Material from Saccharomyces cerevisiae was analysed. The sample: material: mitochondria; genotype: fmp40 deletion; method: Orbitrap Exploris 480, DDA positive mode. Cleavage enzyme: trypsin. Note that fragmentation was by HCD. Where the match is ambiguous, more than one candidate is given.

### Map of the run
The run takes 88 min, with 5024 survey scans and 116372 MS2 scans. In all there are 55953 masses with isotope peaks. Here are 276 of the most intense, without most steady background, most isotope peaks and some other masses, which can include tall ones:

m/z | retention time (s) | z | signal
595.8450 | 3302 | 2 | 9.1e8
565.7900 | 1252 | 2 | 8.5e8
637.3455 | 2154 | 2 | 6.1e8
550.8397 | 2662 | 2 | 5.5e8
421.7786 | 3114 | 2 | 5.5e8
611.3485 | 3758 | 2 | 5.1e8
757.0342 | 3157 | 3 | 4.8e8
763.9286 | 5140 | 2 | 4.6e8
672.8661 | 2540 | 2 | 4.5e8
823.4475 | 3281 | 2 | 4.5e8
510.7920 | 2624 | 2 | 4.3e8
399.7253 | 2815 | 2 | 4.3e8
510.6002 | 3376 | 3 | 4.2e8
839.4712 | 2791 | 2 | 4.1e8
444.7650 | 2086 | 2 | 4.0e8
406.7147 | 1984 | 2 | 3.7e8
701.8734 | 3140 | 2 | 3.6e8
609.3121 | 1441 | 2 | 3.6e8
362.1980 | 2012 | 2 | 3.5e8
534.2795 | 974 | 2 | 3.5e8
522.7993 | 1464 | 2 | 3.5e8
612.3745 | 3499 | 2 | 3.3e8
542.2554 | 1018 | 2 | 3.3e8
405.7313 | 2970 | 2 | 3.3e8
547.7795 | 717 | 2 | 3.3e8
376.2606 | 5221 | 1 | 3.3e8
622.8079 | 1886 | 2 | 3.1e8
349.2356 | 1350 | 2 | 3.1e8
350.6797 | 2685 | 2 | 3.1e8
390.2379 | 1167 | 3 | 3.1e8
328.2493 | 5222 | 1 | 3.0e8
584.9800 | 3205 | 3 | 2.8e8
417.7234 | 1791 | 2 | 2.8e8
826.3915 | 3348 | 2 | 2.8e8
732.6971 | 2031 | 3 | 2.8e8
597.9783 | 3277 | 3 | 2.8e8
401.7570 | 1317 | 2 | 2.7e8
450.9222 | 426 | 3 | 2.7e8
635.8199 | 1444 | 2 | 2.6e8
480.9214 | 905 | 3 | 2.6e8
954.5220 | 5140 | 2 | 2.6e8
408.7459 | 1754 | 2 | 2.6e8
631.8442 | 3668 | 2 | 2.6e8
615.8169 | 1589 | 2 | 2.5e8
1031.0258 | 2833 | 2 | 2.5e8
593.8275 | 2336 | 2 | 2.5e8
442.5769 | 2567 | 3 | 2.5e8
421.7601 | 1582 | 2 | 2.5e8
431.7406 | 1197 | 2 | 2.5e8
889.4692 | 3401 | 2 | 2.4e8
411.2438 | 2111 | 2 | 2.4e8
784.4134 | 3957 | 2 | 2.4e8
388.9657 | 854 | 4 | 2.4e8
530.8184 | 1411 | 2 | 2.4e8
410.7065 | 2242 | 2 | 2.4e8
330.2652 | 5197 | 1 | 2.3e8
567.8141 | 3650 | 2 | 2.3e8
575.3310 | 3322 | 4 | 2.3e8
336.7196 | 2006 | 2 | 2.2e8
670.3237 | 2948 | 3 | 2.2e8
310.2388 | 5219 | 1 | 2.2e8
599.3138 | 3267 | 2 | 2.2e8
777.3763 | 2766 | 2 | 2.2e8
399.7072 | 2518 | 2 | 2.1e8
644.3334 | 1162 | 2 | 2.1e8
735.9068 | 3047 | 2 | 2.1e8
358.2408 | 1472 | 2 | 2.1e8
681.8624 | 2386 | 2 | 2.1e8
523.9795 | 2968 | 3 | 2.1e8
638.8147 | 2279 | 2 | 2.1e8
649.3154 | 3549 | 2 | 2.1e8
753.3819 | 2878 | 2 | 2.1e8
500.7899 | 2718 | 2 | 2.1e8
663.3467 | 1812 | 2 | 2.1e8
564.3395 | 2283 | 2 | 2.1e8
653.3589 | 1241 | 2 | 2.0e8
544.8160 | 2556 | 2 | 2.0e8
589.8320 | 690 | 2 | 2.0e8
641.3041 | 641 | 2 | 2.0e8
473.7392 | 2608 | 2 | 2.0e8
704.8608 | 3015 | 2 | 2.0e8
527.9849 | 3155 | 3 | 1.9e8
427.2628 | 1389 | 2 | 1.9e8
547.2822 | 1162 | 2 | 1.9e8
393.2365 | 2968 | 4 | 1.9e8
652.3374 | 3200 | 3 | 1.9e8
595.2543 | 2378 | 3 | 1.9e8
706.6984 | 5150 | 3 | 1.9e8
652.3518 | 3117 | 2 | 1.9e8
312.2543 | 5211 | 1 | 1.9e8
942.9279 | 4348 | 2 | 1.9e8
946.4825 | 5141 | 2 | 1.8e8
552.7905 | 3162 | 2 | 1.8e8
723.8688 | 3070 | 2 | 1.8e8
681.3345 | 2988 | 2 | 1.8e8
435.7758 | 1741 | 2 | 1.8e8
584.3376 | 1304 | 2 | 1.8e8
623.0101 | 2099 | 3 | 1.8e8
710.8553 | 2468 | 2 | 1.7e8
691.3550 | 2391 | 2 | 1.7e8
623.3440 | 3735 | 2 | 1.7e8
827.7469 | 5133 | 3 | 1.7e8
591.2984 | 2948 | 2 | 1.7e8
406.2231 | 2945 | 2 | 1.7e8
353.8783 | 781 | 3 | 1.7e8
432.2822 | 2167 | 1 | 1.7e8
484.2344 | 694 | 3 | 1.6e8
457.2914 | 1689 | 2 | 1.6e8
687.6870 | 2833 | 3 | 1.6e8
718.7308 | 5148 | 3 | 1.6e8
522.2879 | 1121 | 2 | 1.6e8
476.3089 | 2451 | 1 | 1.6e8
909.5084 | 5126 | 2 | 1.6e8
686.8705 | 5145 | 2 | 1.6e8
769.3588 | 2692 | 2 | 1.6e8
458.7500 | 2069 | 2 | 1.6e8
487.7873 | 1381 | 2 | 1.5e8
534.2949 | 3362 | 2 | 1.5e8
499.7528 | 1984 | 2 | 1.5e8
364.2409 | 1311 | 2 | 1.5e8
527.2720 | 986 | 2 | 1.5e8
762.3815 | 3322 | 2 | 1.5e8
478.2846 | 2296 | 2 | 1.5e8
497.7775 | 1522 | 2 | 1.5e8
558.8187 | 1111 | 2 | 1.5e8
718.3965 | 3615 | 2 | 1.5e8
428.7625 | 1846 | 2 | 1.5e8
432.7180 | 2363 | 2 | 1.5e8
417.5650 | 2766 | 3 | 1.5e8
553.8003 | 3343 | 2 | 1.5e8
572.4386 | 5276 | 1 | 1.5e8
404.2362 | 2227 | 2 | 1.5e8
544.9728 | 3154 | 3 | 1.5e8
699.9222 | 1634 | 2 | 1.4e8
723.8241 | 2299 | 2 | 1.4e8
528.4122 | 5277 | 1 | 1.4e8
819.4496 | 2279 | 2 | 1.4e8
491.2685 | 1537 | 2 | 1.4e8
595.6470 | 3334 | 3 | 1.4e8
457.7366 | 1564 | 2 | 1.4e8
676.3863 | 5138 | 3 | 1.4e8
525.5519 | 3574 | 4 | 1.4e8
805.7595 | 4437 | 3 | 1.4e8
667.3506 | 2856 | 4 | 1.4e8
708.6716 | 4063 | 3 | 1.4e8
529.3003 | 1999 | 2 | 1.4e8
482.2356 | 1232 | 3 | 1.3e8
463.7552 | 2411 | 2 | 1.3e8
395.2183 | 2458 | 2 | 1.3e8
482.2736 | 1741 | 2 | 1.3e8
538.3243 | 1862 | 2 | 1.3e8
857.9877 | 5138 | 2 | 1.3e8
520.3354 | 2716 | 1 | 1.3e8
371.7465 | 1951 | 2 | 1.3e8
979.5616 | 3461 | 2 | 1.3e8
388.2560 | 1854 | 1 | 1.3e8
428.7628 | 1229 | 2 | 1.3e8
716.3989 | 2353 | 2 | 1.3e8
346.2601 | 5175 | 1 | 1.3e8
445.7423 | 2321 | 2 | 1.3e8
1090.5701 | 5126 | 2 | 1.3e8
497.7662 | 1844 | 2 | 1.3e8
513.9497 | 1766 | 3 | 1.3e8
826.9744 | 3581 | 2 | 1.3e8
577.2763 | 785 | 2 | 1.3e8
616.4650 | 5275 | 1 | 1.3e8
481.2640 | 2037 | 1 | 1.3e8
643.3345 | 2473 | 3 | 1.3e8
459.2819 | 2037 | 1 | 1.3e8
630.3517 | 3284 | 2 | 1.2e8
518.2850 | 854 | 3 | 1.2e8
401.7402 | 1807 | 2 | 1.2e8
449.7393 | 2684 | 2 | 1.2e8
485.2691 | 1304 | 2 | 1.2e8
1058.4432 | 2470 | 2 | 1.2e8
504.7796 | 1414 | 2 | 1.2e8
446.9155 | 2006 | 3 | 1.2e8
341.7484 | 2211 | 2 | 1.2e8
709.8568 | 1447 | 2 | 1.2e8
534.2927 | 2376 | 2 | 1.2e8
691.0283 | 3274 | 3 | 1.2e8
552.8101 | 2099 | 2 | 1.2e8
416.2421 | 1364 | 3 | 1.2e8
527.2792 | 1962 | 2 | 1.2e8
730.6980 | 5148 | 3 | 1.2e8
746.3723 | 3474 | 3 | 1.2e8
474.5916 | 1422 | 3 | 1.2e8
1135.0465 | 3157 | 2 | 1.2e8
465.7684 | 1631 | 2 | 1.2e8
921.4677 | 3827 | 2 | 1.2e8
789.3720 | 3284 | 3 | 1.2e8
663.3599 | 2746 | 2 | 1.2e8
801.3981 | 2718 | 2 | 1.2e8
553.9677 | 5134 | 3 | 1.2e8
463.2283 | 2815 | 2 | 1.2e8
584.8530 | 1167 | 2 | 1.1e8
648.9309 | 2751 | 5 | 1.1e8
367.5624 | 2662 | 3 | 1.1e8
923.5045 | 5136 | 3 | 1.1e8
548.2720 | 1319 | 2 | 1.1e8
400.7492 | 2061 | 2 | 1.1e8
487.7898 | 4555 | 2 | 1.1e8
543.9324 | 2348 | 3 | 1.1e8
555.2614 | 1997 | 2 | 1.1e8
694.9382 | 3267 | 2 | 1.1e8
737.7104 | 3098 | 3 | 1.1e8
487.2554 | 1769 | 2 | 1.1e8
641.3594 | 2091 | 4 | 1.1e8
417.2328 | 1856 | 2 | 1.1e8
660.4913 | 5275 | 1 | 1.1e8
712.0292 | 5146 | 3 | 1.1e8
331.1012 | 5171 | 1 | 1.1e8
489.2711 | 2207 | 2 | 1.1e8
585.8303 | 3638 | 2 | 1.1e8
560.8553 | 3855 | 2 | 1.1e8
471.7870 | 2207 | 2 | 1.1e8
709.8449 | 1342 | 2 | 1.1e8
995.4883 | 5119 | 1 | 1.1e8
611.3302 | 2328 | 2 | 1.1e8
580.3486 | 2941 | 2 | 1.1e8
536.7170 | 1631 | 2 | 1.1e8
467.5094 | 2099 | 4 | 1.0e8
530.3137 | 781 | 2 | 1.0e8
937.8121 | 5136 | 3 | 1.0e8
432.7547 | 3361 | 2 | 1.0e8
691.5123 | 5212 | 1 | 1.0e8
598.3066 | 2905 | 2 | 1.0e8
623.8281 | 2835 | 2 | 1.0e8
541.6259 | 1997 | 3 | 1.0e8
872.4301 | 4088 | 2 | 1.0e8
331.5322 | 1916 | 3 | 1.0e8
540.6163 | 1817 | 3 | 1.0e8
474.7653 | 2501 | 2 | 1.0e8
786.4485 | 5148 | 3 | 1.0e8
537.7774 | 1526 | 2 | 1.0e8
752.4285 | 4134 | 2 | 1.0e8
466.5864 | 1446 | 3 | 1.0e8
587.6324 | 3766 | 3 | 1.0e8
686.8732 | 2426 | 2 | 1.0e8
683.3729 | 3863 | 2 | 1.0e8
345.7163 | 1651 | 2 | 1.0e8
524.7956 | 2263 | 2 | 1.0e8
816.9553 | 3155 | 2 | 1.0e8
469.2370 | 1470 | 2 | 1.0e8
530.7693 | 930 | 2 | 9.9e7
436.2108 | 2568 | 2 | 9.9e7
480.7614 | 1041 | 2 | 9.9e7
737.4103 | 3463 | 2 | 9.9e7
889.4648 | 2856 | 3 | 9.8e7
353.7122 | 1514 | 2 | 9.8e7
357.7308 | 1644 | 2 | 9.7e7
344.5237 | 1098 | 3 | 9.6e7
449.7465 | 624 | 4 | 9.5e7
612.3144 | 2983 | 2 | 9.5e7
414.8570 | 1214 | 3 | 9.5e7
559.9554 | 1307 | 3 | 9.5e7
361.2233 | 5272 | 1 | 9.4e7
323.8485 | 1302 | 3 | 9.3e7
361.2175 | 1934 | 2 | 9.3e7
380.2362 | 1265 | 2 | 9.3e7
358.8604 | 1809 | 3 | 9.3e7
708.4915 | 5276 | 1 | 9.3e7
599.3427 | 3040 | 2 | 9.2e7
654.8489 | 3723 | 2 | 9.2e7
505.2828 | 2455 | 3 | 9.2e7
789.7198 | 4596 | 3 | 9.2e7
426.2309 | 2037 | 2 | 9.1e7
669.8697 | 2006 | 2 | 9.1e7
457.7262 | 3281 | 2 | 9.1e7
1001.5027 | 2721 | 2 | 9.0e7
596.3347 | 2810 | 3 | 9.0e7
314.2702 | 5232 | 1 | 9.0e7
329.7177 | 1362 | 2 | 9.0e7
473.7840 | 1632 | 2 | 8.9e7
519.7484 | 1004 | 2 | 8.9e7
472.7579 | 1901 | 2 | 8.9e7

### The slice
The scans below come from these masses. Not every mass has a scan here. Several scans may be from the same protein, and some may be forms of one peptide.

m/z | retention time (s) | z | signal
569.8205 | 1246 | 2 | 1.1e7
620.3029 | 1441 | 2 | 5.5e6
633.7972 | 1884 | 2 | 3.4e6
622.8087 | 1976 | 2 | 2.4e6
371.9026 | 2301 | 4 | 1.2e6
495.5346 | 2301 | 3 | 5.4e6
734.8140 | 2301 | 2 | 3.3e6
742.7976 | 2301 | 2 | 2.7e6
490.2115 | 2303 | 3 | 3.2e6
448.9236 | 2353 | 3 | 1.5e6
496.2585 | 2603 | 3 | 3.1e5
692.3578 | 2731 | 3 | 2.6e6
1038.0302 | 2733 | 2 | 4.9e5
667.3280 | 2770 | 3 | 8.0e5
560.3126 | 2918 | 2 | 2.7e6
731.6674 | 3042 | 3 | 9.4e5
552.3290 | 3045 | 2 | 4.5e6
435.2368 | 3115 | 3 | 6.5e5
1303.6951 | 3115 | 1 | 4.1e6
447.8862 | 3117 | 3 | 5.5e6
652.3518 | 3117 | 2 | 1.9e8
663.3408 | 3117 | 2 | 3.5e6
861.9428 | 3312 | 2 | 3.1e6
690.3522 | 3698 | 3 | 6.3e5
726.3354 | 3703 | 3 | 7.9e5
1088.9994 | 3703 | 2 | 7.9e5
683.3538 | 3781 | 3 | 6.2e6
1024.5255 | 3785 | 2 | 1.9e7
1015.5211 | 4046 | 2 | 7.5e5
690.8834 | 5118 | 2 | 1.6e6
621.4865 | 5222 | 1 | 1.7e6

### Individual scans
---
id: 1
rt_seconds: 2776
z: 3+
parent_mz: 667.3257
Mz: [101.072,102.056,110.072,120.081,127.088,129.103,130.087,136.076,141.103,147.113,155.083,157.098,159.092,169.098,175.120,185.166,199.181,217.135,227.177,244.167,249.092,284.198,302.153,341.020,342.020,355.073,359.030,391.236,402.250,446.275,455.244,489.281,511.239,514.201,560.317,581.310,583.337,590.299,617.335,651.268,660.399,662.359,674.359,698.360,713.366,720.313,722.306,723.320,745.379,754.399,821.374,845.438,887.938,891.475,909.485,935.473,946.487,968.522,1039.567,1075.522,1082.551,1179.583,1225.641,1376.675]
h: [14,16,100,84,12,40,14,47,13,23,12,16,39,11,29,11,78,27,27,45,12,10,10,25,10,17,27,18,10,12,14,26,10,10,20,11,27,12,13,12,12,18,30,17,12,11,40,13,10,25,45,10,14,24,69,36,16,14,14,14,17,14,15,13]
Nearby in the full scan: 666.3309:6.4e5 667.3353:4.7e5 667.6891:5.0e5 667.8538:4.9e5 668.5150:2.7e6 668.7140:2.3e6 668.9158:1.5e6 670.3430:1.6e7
Labelled peaks: {"y1 +R": 175.120, "y4 +GLG": 402.250, "y5 +S": 489.281, "y6 +A": 560.317, "y7 +N": 674.359, "y10 +GGF": 935.473, "y11 +F": 1082.551, "y12 +P": 1179.583, "y12++": 590.299, "b4": 514.201, "b5 +H": 651.268, "b6 +A": 722.306, "b7 +V": 821.374, "b4-NH3++": 249.092, "int PFG": 302.153, "imm H": 110.072, "imm F": 120.081}
Potential peptides:
1) NDFHHAVPFGGFNASGLGR | 99%
From: Potassium-activated aldehyde dehydrogenase, mitochondrial (ALD4, P46367)

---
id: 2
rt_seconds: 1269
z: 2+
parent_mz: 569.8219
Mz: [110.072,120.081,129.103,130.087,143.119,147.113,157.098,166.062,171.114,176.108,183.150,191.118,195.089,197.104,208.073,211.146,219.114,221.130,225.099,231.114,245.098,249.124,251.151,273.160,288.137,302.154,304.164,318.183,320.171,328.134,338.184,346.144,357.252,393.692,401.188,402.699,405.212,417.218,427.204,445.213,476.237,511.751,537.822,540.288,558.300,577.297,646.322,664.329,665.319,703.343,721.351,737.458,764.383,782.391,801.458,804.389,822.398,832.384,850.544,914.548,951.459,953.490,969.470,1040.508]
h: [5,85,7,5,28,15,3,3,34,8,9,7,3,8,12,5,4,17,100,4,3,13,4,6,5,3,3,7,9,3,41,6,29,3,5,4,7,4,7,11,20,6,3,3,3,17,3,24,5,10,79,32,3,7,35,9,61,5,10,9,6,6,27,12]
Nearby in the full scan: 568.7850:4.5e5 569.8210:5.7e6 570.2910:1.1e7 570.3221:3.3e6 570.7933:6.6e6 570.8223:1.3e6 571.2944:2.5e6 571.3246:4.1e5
Labelled peaks: {"y1 +K": 147.113, "y3 +PI": 357.252, "y7": 801.458, "y8 +L": 914.548, "b2 +SH": 225.099, "b3 +L": 338.184, "b7": 782.391, "y1-H2O": 129.103, "y1-NH3": 130.087, "y7-CH4SO": 737.458, "y8-CH4SO": 850.544, "b3-H2O": 320.171, "b7-H2O": 764.383, "a2": 197.104, "precursor-CH4SO++": 537.822, "int PM[+15.9949]T-H2O": 328.134, "int PM[+15.9949]T": 346.144, "int PM[+15.9949]TV": 445.213, "imm H": 110.072}
Potential peptides:
1) SHLPM[+15.9949]TVPIK | 60%
From: Potassium-activated aldehyde dehydrogenase, mitochondrial (ALD4, P46367), if the peptide is right

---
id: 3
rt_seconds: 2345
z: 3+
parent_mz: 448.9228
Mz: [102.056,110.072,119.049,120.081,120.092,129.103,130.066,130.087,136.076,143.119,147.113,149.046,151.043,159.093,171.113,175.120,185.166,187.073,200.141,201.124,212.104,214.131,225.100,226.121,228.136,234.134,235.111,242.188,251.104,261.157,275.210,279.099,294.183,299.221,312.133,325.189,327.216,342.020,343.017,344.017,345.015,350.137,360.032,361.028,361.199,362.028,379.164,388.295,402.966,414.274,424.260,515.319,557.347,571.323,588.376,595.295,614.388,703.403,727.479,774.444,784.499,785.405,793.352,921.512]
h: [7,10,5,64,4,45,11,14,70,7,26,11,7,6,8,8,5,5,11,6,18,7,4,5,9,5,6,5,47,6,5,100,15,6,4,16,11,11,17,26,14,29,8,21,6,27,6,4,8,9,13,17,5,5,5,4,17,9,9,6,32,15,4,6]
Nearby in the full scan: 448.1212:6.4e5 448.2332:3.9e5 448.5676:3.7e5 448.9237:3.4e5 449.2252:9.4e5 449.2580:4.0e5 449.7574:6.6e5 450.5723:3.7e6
Labelled peaks: {"y1 +K": 147.113, "y2 +K": 275.210, "y3 +L": 388.295, "y5 +AE": 588.376, "y6 +D": 703.403, "y7 +A": 774.444, "y8 +F": 921.512, "b2 +PN": 212.104, "b3 +I": 325.189, "b4 +V": 424.260, "b5 +F": 571.323, "y1-H2O": 129.103, "y1-NH3": 130.087, "imm E": 102.056, "imm F": 120.081}
Potential peptides:
1) PNIVFADAELKK | 99%
From: Potassium-activated aldehyde dehydrogenase, mitochondrial (ALD4, P46367)

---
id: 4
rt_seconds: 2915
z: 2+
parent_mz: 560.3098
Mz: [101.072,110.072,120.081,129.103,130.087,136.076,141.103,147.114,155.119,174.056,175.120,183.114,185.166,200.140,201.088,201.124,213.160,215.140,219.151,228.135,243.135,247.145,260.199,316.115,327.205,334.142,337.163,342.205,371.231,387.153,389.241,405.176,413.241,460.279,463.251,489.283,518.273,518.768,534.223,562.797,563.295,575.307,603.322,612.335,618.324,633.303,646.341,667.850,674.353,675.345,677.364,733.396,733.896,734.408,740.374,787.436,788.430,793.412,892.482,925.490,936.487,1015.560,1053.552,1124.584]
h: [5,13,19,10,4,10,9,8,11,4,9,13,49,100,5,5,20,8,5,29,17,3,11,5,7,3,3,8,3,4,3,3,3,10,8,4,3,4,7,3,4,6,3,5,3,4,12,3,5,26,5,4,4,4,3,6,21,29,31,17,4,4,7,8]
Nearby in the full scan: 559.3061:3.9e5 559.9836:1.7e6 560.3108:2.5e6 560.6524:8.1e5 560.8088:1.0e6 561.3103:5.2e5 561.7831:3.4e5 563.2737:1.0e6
Labelled peaks: {"y1 +K": 147.114, "y2 +L": 260.199, "y3 +E": 389.241, "y4 +A": 460.279, "y5 +D": 575.307, "y6 +A": 646.341, "y7 +F": 793.412, "y8 +V": 892.482, "b2 +NI": 228.135, "b3 +V": 327.205, "y1-H2O": 129.103, "y1-NH3": 130.087, "y3-H2O": 371.231, "a2": 200.140, "int IV-CO": 185.166, "int AE": 201.088, "int IV": 213.160, "int EL-CO": 215.140, "int VF-CO": 219.151, "int EL": 243.135, "int VF": 247.145, "int DAE": 316.115, "int FAD": 334.142, "int ADAE": 387.153, "int FADA": 405.176, "imm F": 120.081}
Potential peptides:
1) NIVFADAELK | 99%
From: Potassium-activated aldehyde dehydrogenase, mitochondrial (ALD4, P46367)

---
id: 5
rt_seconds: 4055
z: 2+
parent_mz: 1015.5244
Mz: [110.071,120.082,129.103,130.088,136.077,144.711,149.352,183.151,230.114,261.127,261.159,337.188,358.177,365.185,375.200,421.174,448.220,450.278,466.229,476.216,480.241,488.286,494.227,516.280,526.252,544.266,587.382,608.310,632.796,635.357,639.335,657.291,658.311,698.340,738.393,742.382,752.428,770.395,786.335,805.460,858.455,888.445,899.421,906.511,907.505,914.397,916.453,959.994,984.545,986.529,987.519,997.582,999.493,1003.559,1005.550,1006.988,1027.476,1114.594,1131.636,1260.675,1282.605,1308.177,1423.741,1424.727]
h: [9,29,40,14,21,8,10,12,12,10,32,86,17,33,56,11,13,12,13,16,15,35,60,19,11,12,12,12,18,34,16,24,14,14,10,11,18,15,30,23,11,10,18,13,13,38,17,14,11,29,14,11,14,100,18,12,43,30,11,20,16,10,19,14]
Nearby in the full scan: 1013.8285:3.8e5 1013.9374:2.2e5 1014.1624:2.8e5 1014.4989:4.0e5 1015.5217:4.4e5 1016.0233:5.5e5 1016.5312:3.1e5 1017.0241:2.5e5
Labelled peaks: {"y2 +NK": 261.159, "y3 +N": 375.200, "y4 +I": 488.286, "y5 +F": 635.357, "y7 +GL": 805.460, "y8 +T": 906.511, "y9 +P": 1003.559, "y10 +Q": 1131.636, "y11 +E": 1260.675, "y12 +Y": 1423.741, "b4": 365.185, "b8": 899.421, "b9 +Q": 1027.476, "b12 +PTG": 1282.605, "y1-H2O": 129.103, "y1-NH3": 130.088, "y3-NH3": 358.177, "y9-NH3": 986.529, "y10-NH3": 1114.594, "a2": 183.151, "a4": 337.188, "a9": 999.493, "precursor-NH3++": 1006.988, "int YEQ": 421.174, "int PN[-17.0265]GLE": 494.227, "int PN[-17.0265]GLEY": 657.291, "imm F": 120.082, "imm Y": 136.077}
Potential peptides:
1) LPN[-17.0265]GLEYEQPTGLFINNK | 65%
From: Potassium-activated aldehyde dehydrogenase, mitochondrial (ALD4, P46367), if the peptide is right

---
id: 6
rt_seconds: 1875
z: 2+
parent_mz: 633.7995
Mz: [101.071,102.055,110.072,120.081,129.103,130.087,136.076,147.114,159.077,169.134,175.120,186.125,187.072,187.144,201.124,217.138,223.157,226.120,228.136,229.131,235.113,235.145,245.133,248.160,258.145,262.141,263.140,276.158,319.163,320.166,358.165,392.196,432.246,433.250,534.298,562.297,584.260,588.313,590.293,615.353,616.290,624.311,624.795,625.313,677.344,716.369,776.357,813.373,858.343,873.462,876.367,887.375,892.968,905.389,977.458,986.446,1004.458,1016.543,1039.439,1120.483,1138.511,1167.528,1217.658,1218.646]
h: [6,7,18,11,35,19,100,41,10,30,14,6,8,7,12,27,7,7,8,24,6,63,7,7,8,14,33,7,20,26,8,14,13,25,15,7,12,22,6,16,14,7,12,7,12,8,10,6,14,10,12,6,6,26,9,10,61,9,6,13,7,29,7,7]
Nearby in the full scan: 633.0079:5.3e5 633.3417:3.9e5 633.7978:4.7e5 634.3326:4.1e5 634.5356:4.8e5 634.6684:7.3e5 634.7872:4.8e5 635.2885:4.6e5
Labelled peaks: {"y1 +K": 147.114, "y2 +D": 262.141, "y5 +SIY": 625.313, "y6 +E[+21.9819]": 776.357, "y7 +E": 905.389, "y8 +V": 1004.458, "y9 +Y": 1167.528, "y9++": 584.260, "b2 +VY": 263.140, "b9": 1120.483, "y1-H2O": 129.103, "y1-NH3": 130.087, "y7-H2O": 887.375, "y8-H2O": 986.446, "b2-H2O": 245.133, "a2": 235.145, "precursor-H2O++": 624.795, "int SI": 201.124, "imm E": 102.055, "imm Y": 136.076}
Potential peptides:
1) VYVEESIYDK with a sodium ion in place of a proton (+21.982 Da); the site is not settled | 90%
From: Potassium-activated aldehyde dehydrogenase, mitochondrial (ALD4, P46367)

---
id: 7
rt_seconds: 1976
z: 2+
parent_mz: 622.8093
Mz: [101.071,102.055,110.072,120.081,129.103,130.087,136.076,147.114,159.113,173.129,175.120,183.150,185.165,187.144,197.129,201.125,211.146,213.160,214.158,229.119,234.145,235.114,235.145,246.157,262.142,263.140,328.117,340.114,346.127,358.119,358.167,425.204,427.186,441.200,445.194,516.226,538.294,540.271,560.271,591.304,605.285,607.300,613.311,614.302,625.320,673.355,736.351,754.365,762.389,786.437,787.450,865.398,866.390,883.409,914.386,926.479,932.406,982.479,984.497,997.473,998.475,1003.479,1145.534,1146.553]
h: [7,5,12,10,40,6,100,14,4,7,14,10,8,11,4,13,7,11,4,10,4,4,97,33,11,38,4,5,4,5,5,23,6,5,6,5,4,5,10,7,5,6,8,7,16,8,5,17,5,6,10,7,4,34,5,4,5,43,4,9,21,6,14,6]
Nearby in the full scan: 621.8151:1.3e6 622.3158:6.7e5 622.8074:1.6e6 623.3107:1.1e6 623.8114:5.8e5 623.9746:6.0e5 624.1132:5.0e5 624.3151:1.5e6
Compared with scan 6, this peptide measures about 21.98 Da lighter. Recurring here: that scan's b2, y1, y2 and y5. Moved by the same mass: scan 6's y6 to 754.365, y7 to 883.409, y8 to 982.479, y9 to 1145.534.
Labelled peaks: {"y1 +K": 147.114, "y2 +D": 262.142, "y3 +Y": 425.204, "y4 +I": 538.294, "y5 +S": 625.320, "y6 +E": 754.365, "y7 +E": 883.409, "y8 +V": 982.479, "y9 +Y": 1145.534, "b2 +VY": 263.140, "y1-H2O": 129.103, "y1-NH3": 130.087, "y6-H2O": 736.351, "y7-H2O": 865.398, "y7-NH3": 866.390, "a2": 235.145, "precursor-NH3++": 614.302, "int SI-CO": 173.129, "int SI": 201.125, "int VE": 229.119, "int EES-H2O": 328.117, "int EES": 346.127, "int VEES": 445.194, "imm E": 102.055, "imm Y": 136.076}
Potential peptides:
1) VYVEESIYDK | 99%
From: Potassium-activated aldehyde dehydrogenase, mitochondrial (ALD4, P46367)

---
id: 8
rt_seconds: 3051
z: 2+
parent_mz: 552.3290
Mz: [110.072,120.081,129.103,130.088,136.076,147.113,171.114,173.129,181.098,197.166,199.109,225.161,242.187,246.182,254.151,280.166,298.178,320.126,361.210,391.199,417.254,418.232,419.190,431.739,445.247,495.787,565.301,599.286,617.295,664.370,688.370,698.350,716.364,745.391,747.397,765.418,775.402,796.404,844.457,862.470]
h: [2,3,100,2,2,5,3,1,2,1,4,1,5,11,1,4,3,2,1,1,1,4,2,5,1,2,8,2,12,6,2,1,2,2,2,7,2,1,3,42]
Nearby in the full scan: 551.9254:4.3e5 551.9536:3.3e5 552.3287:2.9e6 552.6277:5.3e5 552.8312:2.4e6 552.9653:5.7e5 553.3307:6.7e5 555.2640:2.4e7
Labelled peaks: {"y1 +K": 147.113, "y2 +V": 246.182, "y3 +D": 361.210, "y4 +G": 418.232, "y5 +F": 565.301, "y6 +V": 664.370, "y7 +T": 765.418, "y8 +P": 862.470, "y8++": 431.739, "y9++ +K": 495.787, "b2 +IK": 242.187, "y1-H2O": 129.103, "y1-NH3": 130.088, "y8-H2O": 844.457, "b2-NH3": 225.161, "int PT-CO": 171.114, "int PT-H2O": 181.098, "int PT": 199.109, "int PTV-H2O": 280.166, "int PTV": 298.178, "int FGD": 320.126, "int PTVF": 445.247, "int PTVFGD": 617.295, "imm F": 120.081}
Potential peptides:
1) IKPTVFGDVK | 99%
From: Potassium-activated aldehyde dehydrogenase, mitochondrial (ALD4, P46367)

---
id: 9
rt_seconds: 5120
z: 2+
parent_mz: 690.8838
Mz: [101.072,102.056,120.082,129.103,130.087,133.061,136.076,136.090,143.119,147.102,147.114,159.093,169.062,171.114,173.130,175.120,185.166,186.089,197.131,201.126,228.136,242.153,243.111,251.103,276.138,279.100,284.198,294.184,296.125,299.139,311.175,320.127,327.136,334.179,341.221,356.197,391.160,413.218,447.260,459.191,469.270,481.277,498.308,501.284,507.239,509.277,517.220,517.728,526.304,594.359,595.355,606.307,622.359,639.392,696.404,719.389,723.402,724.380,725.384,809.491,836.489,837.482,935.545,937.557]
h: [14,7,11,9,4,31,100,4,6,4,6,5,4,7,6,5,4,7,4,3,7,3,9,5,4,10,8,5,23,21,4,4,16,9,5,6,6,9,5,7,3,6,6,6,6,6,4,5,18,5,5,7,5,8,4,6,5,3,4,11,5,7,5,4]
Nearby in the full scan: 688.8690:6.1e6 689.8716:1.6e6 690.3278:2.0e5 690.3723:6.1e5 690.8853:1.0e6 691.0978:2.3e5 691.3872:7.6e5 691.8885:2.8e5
Labelled peaks: {"y1 +N": 133.061, "y2 +Y": 296.125, "y3 +Y": 459.191, "b2 +AV": 171.114, "b4 +QN": 413.218, "b5 +I": 526.304, "b6 +I": 639.392, "b8 +LG": 809.491, "y2-NH3": 279.100, "b5-NH3": 509.277, "b6-NH3": 622.359, "a2": 143.119, "a5": 498.308, "int VQ": 228.136, "int QN": 243.111, "int ILG": 284.198, "int YY-CO": 299.139, "int YY": 327.136, "int GIY": 334.179, "int NII": 341.221, "int QNI": 356.197, "int LGIY": 447.260, "imm Q": 101.072, "imm Y": 136.076}
Potential peptides:
1) AVQNIILGIYYN | 99%
From: Potassium-activated aldehyde dehydrogenase, mitochondrial (ALD4, P46367)

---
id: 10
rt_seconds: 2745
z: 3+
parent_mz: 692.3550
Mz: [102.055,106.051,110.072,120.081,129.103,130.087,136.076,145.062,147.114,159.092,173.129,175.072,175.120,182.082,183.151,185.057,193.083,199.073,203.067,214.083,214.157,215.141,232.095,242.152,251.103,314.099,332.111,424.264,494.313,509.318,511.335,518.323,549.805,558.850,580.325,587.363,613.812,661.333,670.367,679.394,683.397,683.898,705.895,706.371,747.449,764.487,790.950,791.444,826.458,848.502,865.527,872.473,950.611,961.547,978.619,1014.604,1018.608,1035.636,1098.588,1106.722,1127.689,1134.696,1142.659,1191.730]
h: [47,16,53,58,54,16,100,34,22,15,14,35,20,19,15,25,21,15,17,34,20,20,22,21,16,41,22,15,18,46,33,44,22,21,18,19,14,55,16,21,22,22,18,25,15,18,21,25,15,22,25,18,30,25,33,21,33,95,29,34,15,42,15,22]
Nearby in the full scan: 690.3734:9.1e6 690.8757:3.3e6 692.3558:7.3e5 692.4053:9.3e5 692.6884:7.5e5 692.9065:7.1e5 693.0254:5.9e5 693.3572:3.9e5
Labelled peaks: {"y1 +K": 147.114, "y9": 961.547, "y10 +H": 1098.588, "y10++": 549.805, "y13++ +AGI": 670.367, "y14++ +A": 705.895, "y16++ +GL": 790.950, "y17++ +Y": 872.473, "b2 +DS": 203.067, "b3 +E": 332.111, "y1-H2O": 129.103, "y1-NH3": 130.087, "b2-H2O": 185.057, "b3-H2O": 314.099, "a2": 175.072, "int GLA": 242.152, "imm E": 102.055, "imm H": 110.072, "imm Y": 136.076}
Potential peptides:
1) DSEYGLAAGIHTSNINTALK | 90%
From: Potassium-activated aldehyde dehydrogenase, mitochondrial (ALD4, P46367)

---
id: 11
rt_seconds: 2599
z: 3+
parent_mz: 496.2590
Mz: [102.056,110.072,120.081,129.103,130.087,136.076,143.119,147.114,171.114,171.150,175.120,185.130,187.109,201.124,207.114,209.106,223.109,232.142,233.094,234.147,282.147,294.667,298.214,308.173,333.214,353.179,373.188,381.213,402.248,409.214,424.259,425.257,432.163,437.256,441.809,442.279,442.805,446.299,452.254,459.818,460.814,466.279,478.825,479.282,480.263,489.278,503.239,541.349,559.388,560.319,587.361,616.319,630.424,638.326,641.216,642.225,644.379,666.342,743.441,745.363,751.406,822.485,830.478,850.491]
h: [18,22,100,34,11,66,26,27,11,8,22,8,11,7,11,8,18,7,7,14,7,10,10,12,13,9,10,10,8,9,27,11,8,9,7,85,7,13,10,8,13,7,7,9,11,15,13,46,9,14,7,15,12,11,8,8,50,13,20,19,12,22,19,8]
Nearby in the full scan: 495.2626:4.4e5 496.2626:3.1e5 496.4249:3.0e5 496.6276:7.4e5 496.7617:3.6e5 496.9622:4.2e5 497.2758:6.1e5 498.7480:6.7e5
Compared with scan 1, the neutral mass is about 513.20 Da lighter. Recurring here: that scan's y1, y4, y5 and y6. Shifted by that mass: scan 1's b6 to 209.106 (b2 here), b7 to 308.173 (b3 here).
Labelled peaks: {"y1 +R": 175.120, "y2 +G": 232.142, "y4 +GL": 402.248, "y5 +S": 489.278, "y6 +A": 560.319, "b2 +HA": 209.106, "b3 +V": 308.173, "b7": 666.342, "imm H": 110.072, "imm F": 120.081}
Potential peptides:
1) HAVPFGGFNASGLGR | 95%
From: Potassium-activated aldehyde dehydrogenase, mitochondrial (ALD4, P46367)

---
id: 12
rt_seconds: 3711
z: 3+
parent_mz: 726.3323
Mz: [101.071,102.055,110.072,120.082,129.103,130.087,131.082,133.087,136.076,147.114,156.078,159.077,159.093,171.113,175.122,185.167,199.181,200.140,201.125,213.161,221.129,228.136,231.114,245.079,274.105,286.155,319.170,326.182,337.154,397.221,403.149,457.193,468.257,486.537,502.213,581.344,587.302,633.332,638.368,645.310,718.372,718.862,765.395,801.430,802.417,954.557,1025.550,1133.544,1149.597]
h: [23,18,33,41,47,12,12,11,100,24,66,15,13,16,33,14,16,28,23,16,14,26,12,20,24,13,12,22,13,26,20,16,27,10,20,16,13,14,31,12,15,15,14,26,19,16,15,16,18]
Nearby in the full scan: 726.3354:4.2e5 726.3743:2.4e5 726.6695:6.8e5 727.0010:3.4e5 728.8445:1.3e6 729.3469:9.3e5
Labelled peaks: {"y1 +H": 156.078, "y3 +GI": 326.182, "y4 +A": 397.221, "y5 +A": 468.257, "y6 +L": 581.344, "y7 +G": 638.368, "y8 +Y": 801.430, "b2 +SA": 159.077, "b3 +D": 274.105, "b4 +E": 403.149, "b5 +V": 502.213, "a2": 131.082, "int GL": 171.113, "int VI-CO": 185.167, "int IN-CO": 200.140, "int VI": 213.161, "int IN": 228.136, "int DE": 245.079, "imm E": 102.055, "imm H": 110.072, "imm Y": 136.076}
Potential peptides:
1) SADEVINMANDSEYGLAAGIH | 99%
From: Potassium-activated aldehyde dehydrogenase, mitochondrial (ALD4, P46367)

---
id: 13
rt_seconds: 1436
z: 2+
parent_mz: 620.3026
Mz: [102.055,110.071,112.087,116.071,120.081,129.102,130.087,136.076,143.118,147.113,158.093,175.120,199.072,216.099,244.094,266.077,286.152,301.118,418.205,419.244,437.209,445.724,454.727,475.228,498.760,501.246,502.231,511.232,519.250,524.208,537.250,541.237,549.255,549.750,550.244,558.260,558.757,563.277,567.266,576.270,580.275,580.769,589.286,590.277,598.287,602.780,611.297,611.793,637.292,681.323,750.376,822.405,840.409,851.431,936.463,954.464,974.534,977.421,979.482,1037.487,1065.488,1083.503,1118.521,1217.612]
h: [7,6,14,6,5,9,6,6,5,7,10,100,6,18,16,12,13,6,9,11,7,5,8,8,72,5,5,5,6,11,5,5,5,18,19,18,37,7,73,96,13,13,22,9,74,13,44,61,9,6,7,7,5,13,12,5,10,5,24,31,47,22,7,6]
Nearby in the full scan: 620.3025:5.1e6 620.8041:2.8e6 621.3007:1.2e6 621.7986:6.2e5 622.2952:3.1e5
Labelled peaks: none made
Potential peptides: none found

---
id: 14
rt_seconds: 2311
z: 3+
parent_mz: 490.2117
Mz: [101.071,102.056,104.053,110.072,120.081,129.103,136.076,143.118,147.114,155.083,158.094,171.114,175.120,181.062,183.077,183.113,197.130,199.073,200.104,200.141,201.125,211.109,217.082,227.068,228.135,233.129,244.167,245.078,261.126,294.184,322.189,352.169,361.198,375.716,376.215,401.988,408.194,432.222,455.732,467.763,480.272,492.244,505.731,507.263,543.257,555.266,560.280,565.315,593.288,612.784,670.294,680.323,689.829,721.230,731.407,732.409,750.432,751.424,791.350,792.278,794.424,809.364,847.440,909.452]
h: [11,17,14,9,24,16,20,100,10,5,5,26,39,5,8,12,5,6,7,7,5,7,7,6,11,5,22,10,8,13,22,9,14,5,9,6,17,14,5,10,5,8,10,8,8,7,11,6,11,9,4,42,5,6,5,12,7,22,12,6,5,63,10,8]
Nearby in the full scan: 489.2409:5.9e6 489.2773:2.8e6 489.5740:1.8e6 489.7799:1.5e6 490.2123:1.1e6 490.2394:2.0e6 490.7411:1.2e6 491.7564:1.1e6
Labelled peaks: {"y1 +R": 175.120, "y4 +AAD": 432.222, "y5 +Q": 560.280, "y9++": 505.731, "y10++ +V": 555.266, "y11++ +D": 612.784, "y12++ +D": 670.294, "b2 +ED": 245.078, "y1-NH3": 158.094, "y5-NH3": 543.257, "b2-H2O": 227.068, "b6-H2O": 721.230, "a1": 102.056, "a2": 217.082, "imm Q": 101.071}
Potential peptides:
1) EDDVEEAVQAADR with a sodium ion in place of a proton (+21.982 Da) (unlocalised) | 90%
From: Potassium-activated aldehyde dehydrogenase, mitochondrial (ALD4, P46367)

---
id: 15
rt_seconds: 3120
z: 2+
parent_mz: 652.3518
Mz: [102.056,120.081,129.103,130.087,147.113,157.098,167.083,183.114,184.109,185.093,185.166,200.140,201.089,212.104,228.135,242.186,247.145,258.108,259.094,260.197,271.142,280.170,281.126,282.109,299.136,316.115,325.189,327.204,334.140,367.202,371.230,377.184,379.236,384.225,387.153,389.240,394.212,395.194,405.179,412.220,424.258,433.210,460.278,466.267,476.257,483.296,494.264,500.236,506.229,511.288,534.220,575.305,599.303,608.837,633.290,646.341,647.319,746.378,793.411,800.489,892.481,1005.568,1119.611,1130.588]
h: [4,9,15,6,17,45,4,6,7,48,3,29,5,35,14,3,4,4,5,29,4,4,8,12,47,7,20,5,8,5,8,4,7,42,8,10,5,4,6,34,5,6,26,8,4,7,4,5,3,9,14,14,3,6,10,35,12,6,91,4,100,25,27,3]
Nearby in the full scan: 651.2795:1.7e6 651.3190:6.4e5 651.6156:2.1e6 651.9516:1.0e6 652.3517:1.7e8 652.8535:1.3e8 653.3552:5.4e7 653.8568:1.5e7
Compared with scan 4, the neutral mass is about 184.08 Da heavier. The peaks in common include scan 4's y1, y2, y3, y4, y5, y6, y7 and y8. Shifted by that mass: that scan's b2 to 412.220 (b4 here), b3 to 511.288 (b5 here).
Labelled peaks: {"y1 +K": 147.113, "y2 +L": 260.197, "y3 +E": 389.240, "y4 +A": 460.278, "y5 +D": 575.305, "y6 +A": 646.341, "y7 +F": 793.411, "y8 +V": 892.481, "y9 +I": 1005.568, "y10 +N": 1119.611, "y11++ +P": 608.837, "b2 +SP": 185.093, "b3 +N": 299.136, "b4 +I": 412.220, "b5 +V": 511.288, "y1-H2O": 129.103, "y1-NH3": 130.087, "y2-H2O": 242.186, "y3-H2O": 371.230, "b2-H2O": 167.083, "b3-H2O": 281.126, "b3-NH3": 282.109, "b4-H2O": 394.212, "b4-NH3": 395.194, "b5-NH3": 494.264, "a2": 157.098, "a3": 271.142, "a4": 384.225, "a5": 483.296, "int PN-CO": 184.109, "int NI-CO": 200.140, "int AE": 201.089, "int PN": 212.104, "int NI": 228.135, "int VF": 247.145, "int ADA": 258.108, "int DAE": 316.115, "int PNI": 325.189, "int NIV": 327.204, "int FAD": 334.140, "int ADAE": 387.153, "int FADA": 405.179, "int PNIV": 424.258, "int VFAD": 433.210, "imm E": 102.056, "imm F": 120.081}
Potential peptides:
1) SPNIVFADAELK | 99%
From: Potassium-activated aldehyde dehydrogenase, mitochondrial (ALD4, P46367)

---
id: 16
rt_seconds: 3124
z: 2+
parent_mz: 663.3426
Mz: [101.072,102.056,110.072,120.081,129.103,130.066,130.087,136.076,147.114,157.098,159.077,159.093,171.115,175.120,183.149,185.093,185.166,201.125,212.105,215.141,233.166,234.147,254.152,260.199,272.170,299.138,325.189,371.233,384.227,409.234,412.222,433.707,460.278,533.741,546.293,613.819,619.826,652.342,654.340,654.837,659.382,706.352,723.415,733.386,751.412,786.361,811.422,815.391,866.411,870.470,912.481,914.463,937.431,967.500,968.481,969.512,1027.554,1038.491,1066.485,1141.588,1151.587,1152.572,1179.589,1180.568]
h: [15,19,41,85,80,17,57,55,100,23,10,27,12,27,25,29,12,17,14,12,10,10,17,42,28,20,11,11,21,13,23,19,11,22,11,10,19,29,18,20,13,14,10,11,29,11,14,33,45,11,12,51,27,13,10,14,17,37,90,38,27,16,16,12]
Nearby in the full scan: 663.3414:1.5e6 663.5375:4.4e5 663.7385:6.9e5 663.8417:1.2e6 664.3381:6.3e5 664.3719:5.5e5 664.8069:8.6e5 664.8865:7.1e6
Compared with scan 15, the neutral mass is about 21.98 Da heavier. Recurring here: that scan's b2, b3, b4, y1, y2 and y4. Moved by the same mass, divided by the ion's charge: scan 15's y7 to 815.391, y8 to 914.463, y9 to 1027.554, y10 to 1141.588, y11++ to 619.826.
Labelled peaks: {"y1 +K": 147.114, "y2 +L": 260.199, "y4 +AE": 460.278, "y7 +FAD[+21.9819]": 815.391, "y8 +V": 914.463, "y9 +I": 1027.554, "y10 +N": 1141.588, "y11++ +P": 619.826, "b2 +SP": 185.093, "b3 +N": 299.138, "b4 +I": 412.222, "b8": 866.411, "b9 +A": 937.431, "b10 +E": 1066.485, "b11 +L": 1179.589, "y1-H2O": 129.103, "y1-NH3": 130.087, "y3-H2O": 371.233, "a2": 157.098, "a4": 384.227, "a10": 1038.491, "precursor-H2O++": 654.340, "precursor-NH3++": 654.837, "int PN": 212.105, "int PNI": 325.189, "imm E": 102.056, "imm F": 120.081}
Potential peptides:
1) SPNIVFADAELK + a sodium ion in place of a proton (+21.982 Da) (site open) | 90%
From: Potassium-activated aldehyde dehydrogenase, mitochondrial (ALD4, P46367)

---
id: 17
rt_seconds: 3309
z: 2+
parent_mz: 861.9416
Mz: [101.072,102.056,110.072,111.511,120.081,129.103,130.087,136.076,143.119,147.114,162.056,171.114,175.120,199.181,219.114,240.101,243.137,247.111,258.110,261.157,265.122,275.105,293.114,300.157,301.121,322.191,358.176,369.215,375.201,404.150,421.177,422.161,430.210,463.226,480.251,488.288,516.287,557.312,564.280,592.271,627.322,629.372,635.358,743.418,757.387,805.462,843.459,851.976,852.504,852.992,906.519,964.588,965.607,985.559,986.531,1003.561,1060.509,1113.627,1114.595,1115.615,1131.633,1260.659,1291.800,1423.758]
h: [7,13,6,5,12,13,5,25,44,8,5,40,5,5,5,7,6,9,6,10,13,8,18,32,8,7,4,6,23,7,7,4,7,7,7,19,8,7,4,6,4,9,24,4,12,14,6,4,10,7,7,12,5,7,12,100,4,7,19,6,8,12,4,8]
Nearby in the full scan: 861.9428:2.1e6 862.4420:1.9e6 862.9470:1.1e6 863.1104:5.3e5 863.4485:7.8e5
Labelled peaks: {"y1 +K": 147.114, "y2 +N": 261.157, "y3 +N": 375.201, "y4 +I": 488.288, "y5 +F": 635.358, "y7 +GL": 805.462, "y8 +T": 906.519, "y9 +P": 1003.561, "y10 +Q": 1131.633, "y11 +E": 1260.659, "y12 +Y": 1423.758, "b2 +GL": 171.114, "b3 +E": 300.157, "b4 +Y": 463.226, "b5 +E": 592.271, "y1-H2O": 129.103, "y1-NH3": 130.087, "y3-NH3": 358.176, "y9-H2O": 985.559, "y9-NH3": 986.531, "y10-H2O": 1113.627, "y10-NH3": 1114.595, "y10-H2O++": 557.312, "a2": 143.119, "int EQ-H2O": 240.101, "int LE": 243.137, "int EQ": 258.110, "int EY-CO": 265.122, "int EY-H2O": 275.105, "int EY": 293.114, "int PTGL": 369.215, "int EYE-H2O": 404.150, "int YEQ": 421.177, "int EYE": 422.161, "int PTGLF": 516.287, "int PTGLFI": 629.372, "imm Q": 101.072, "imm E": 102.056, "imm F": 120.081, "imm Y": 136.076}
Potential peptides:
1) GLEYEQPTGLFINNK | 99%
From: Potassium-activated aldehyde dehydrogenase, mitochondrial (ALD4, P46367)

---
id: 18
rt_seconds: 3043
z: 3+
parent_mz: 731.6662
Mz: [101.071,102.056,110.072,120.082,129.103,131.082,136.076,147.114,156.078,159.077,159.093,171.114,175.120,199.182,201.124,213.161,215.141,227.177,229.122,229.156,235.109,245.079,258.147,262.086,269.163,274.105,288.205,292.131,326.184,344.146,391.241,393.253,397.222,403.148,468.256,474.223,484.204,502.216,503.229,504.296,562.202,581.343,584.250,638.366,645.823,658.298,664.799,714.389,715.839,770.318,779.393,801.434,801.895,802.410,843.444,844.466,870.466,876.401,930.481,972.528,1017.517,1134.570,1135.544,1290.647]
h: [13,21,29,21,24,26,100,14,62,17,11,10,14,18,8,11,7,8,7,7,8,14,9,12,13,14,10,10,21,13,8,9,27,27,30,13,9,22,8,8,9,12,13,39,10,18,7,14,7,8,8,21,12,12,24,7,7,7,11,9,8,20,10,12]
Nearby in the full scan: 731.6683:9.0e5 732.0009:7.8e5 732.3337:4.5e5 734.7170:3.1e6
Compared with scan 12, the neutral mass is about 16.00 Da heavier. The peaks in common include scan 12's b5, y1, y3, y4, y5, y6, y7 and y8.
Labelled peaks: {"y1 +H": 156.078, "y2 +I": 269.163, "y3 +G": 326.184, "y4 +A": 397.222, "y5 +A": 468.256, "y6 +L": 581.343, "y7 +G": 638.366, "y8 +Y": 801.434, "y9 +E": 930.481, "y10 +S": 1017.517, "b2 +SA": 159.077, "b3 +D": 274.105, "b4 +E": 403.148, "b5 +V": 502.216, "b5-H2O": 484.204, "a2": 131.082, "a5": 474.223, "int GL": 171.114, "int EV-CO": 201.124, "int VI": 213.161, "int EV": 229.122, "int DE": 245.079, "int NM[+15.9949]": 262.086, "int DEV": 344.146, "imm E": 102.056, "imm H": 110.072, "imm Y": 136.076}
Potential peptides:
1) SADEVINM[+15.9949]ANDSEYGLAAGIH | 99%
From: Potassium-activated aldehyde dehydrogenase, mitochondrial (ALD4, P46367)

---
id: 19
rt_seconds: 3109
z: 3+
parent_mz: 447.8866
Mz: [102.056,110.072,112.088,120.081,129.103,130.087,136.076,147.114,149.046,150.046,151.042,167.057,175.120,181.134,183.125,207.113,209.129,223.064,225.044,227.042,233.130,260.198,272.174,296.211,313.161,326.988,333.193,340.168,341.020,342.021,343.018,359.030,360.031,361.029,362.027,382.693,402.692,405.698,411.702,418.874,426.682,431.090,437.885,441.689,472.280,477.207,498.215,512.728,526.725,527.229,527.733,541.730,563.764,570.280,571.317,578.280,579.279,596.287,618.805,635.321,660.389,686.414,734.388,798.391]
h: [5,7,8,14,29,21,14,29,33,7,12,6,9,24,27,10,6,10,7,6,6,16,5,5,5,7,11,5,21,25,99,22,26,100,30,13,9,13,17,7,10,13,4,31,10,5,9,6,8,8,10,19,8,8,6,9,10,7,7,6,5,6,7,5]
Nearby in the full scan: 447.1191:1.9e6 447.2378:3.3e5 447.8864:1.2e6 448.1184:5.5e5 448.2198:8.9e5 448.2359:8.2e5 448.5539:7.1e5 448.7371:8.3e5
Labelled peaks: {"y1 +K": 147.114, "y2 +L": 260.198, "y10++": 579.279, "y11+++ +P": 418.874, "y1-H2O": 129.103, "y1-NH3": 130.087, "y10-H2O++": 570.280, "y11-H2O++": 618.805, "imm E": 102.056, "imm F": 120.081}
Potential peptides:
1) SPNIVFADAELK with a calcium ion in place of two protons (+37.947 Da) (unlocalised) | 40%
From: Potassium-activated aldehyde dehydrogenase, mitochondrial (ALD4, P46367), if the peptide is right

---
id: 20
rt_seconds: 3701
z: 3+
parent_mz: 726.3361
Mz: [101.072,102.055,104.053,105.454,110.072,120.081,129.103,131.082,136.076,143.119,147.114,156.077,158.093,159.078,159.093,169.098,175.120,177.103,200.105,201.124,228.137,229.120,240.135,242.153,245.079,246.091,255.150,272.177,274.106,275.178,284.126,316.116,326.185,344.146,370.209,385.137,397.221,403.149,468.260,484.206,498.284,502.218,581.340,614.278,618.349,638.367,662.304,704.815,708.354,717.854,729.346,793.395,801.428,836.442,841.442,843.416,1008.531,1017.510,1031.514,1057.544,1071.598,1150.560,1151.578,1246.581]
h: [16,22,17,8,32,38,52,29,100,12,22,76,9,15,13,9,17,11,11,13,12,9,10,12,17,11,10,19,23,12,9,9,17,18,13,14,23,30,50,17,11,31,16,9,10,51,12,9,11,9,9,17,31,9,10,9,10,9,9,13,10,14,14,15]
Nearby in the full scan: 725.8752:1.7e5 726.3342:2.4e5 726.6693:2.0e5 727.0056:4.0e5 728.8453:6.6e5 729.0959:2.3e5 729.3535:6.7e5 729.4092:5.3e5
Same precursor as scan 12 and at about the same time. Recurring here: that scan's b5, y1, y3, y4, y5, y6, y7 and y8.
Labelled peaks: {"y1 +H": 156.077, "y3 +GI": 326.185, "y4 +A": 397.221, "y5 +A": 468.260, "y6 +L": 581.340, "y7 +G": 638.367, "y8 +Y": 801.428, "y10 +SE": 1017.510, "y12 +ND": 1246.581, "b2 +SA": 159.078, "b3 +D": 274.106, "b4 +E": 403.149, "b5 +V": 502.218, "b7 +IN": 729.346, "b4-H2O": 385.137, "b5-H2O": 484.206, "a2": 131.082, "int AAG": 200.105, "int EV-CO": 201.124, "int IN": 228.137, "int EV": 229.120, "int GLA": 242.153, "int DE": 245.079, "int NM": 246.091, "int ADE": 316.116, "int DEV": 344.146, "imm E": 102.055, "imm M": 104.053, "imm H": 110.072, "imm Y": 136.076}
Potential peptides:
1) SADEVINMANDSEYGLAAGIH | 99%
From: Potassium-activated aldehyde dehydrogenase, mitochondrial (ALD4, P46367)

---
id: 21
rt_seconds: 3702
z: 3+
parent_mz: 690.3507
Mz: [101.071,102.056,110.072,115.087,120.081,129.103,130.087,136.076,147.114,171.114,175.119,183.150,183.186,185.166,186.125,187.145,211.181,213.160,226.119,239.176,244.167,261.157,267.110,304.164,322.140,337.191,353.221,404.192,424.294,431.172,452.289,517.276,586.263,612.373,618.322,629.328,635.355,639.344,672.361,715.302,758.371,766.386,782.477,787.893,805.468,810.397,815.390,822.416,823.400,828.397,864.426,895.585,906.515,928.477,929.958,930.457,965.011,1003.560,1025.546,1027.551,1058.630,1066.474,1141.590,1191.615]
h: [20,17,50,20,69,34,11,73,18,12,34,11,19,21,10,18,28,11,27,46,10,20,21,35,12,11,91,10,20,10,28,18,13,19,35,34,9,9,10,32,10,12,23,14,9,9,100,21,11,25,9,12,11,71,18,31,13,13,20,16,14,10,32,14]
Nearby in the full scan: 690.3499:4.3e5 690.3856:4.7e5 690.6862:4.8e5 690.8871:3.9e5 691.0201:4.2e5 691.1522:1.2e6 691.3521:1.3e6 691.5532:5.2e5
Labelled peaks: none made
Potential peptides: unknown

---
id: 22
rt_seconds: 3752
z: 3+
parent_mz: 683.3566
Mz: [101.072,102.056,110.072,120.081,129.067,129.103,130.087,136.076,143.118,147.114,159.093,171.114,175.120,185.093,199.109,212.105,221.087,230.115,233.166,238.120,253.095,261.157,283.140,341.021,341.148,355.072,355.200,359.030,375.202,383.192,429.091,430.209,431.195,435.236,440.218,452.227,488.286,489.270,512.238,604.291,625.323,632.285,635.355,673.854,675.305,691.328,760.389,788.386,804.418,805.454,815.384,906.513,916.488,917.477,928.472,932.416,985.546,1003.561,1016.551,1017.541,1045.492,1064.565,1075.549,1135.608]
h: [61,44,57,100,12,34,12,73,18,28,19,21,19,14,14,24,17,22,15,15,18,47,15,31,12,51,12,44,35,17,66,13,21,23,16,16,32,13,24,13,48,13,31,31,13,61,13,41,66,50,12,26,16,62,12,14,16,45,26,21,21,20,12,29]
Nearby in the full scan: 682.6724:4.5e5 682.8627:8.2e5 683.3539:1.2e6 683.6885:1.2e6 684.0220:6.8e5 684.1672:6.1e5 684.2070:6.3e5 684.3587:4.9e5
Compared with scan 17, the neutral mass is about 325.18 Da heavier. Recurring here: scan 17's y1, y2, y3, y4, y5, y7, y8 and y9. Shifted by that mass: scan 17's b3 to 625.323 (b6 here).
Labelled peaks: {"y1 +K": 147.114, "y2 +N": 261.157, "y3 +N": 375.202, "y4 +I": 488.286, "y5 +F": 635.355, "y7 +GL": 805.454, "y8 +T": 906.513, "y9 +P": 1003.561, "b4": 383.192, "b6 +LE": 625.323, "b7 +Y": 788.386, "b9 +EQ": 1045.492, "y1-H2O": 129.103, "y1-NH3": 130.087, "y9-H2O": 985.546, "a4": 355.200, "a7": 760.389, "int PN[+0.9840]GLE": 512.238, "int PN[+0.9840]GLEY": 675.305, "imm Q": 101.072, "imm E": 102.056, "imm F": 120.081, "imm Y": 136.076}
Potential peptides:
1) LPN[+0.9840]GLEYEQPTGLFINNK | 90%
From: Potassium-activated aldehyde dehydrogenase, mitochondrial (ALD4, P46367)

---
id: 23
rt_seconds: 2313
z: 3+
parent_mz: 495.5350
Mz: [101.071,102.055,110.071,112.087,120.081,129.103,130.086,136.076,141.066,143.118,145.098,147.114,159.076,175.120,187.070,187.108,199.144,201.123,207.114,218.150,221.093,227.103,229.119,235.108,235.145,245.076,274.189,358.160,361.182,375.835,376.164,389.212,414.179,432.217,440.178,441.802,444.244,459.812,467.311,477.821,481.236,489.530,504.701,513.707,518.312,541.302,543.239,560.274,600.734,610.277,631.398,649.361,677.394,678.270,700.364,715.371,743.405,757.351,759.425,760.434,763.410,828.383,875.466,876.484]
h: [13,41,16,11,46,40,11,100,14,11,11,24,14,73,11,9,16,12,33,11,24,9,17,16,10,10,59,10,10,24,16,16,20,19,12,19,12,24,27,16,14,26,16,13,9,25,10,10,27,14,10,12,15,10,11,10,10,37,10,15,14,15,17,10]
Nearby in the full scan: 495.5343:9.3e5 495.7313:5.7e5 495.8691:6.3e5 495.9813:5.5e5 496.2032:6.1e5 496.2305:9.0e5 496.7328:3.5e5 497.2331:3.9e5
Relative to scan 14, the neutral mass is about 15.97 Da heavier. Recurring here: that scan's b2, y1, y4 and y5. Moved by the same mass, divided by the ion's charge: that scan's y9++ to 513.707, y12++ to 678.270.
Labelled peaks: {"y1 +R": 175.120, "y3 +AD": 361.182, "y4 +A": 432.217, "y5 +Q": 560.274, "y9++": 513.707, "y12++ +DDV": 678.270, "b2 +ED": 245.076, "y8-H2O++": 440.178, "y9-H2O++": 504.701, "a1": 102.055, "precursor-H2O+++": 489.530, "imm Q": 101.071, "imm R-NH3": 112.087}
Potential peptides:
1) EDDVEEAVQAADR plus a calcium ion in place of two protons (+37.947 Da), site not determined | 90%
From: Potassium-activated aldehyde dehydrogenase, mitochondrial (ALD4, P46367)

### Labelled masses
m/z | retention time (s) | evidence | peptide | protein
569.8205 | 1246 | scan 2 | SHLPM[+15.9949]TVPIK (uncertain) | ALD4, if the peptide is right
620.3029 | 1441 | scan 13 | not assigned | -
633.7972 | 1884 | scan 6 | VYVEESIYDK with a sodium ion in place of a proton (+21.982 Da) (unlocalised) | ALD4
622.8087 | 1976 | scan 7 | VYVEESIYDK | ALD4
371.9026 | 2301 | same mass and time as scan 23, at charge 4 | EDDVEEAVQAADR with a calcium ion in place of two protons (+37.947 Da) (unlocalised) | ALD4
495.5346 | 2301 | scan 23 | EDDVEEAVQAADR + a calcium ion in place of two protons (+37.947 Da) (site open) | ALD4
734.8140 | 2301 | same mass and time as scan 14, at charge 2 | EDDVEEAVQAADR, carrying a sodium ion in place of a proton (+21.982 Da) at an undetermined site | ALD4
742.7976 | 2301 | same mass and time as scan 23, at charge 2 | EDDVEEAVQAADR + a calcium ion in place of two protons (+37.947 Da) (site open) | ALD4
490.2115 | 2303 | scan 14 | EDDVEEAVQAADR and a sodium ion in place of a proton (+21.982 Da), position not fixed by the fragments | ALD4
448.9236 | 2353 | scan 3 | PNIVFADAELKK | ALD4
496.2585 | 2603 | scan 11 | HAVPFGGFNASGLGR | ALD4
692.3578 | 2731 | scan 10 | DSEYGLAAGIHTSNINTALK | ALD4
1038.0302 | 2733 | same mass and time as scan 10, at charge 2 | DSEYGLAAGIHTSNINTALK | ALD4
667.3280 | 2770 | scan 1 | NDFHHAVPFGGFNASGLGR | ALD4
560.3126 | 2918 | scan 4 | NIVFADAELK | ALD4
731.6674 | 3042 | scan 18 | SADEVINM[+15.9949]ANDSEYGLAAGIH | ALD4
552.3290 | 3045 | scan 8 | IKPTVFGDVK | ALD4
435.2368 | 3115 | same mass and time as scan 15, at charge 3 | SPNIVFADAELK | ALD4
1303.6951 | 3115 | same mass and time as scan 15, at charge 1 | SPNIVFADAELK | ALD4
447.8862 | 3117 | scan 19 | SPNIVFADAELK, carrying a calcium ion in place of two protons (+37.947 Da) at an undetermined site (only a guess) | ALD4, if the peptide is right
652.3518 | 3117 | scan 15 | SPNIVFADAELK | ALD4
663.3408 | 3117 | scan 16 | SPNIVFADAELK and a sodium ion in place of a proton (+21.982 Da), position not fixed by the fragments | ALD4
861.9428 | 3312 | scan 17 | GLEYEQPTGLFINNK | ALD4
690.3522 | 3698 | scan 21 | not assigned | -
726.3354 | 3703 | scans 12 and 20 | SADEVINMANDSEYGLAAGIH | ALD4
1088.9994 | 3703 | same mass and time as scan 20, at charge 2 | SADEVINMANDSEYGLAAGIH | ALD4
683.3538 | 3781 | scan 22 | LPN[+0.9840]GLEYEQPTGLFINNK | ALD4
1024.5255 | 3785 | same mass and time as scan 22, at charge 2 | LPN[+0.9840]GLEYEQPTGLFINNK | ALD4
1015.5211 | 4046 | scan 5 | LPN[-17.0265]GLEYEQPTGLFINNK (uncertain) | ALD4, if the peptide is right
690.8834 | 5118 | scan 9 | AVQNIILGIYYN | ALD4
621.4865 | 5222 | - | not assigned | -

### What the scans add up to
- Scans 1, 3, 4, 6, 7, 8, 9, 10, 11, 12, 14, 15, 16, 17, 18, 20, 22 and 23: 13 peptides of Potassium-activated aldehyde dehydrogenase, mitochondrial (ALD4, P46367). These scans cover residues 35-52, 81-93, 295-319, 330-339, 403-412, 434-463 and 479-497 of its 519 residues. Scans 2, 5 and 19 may belong here too.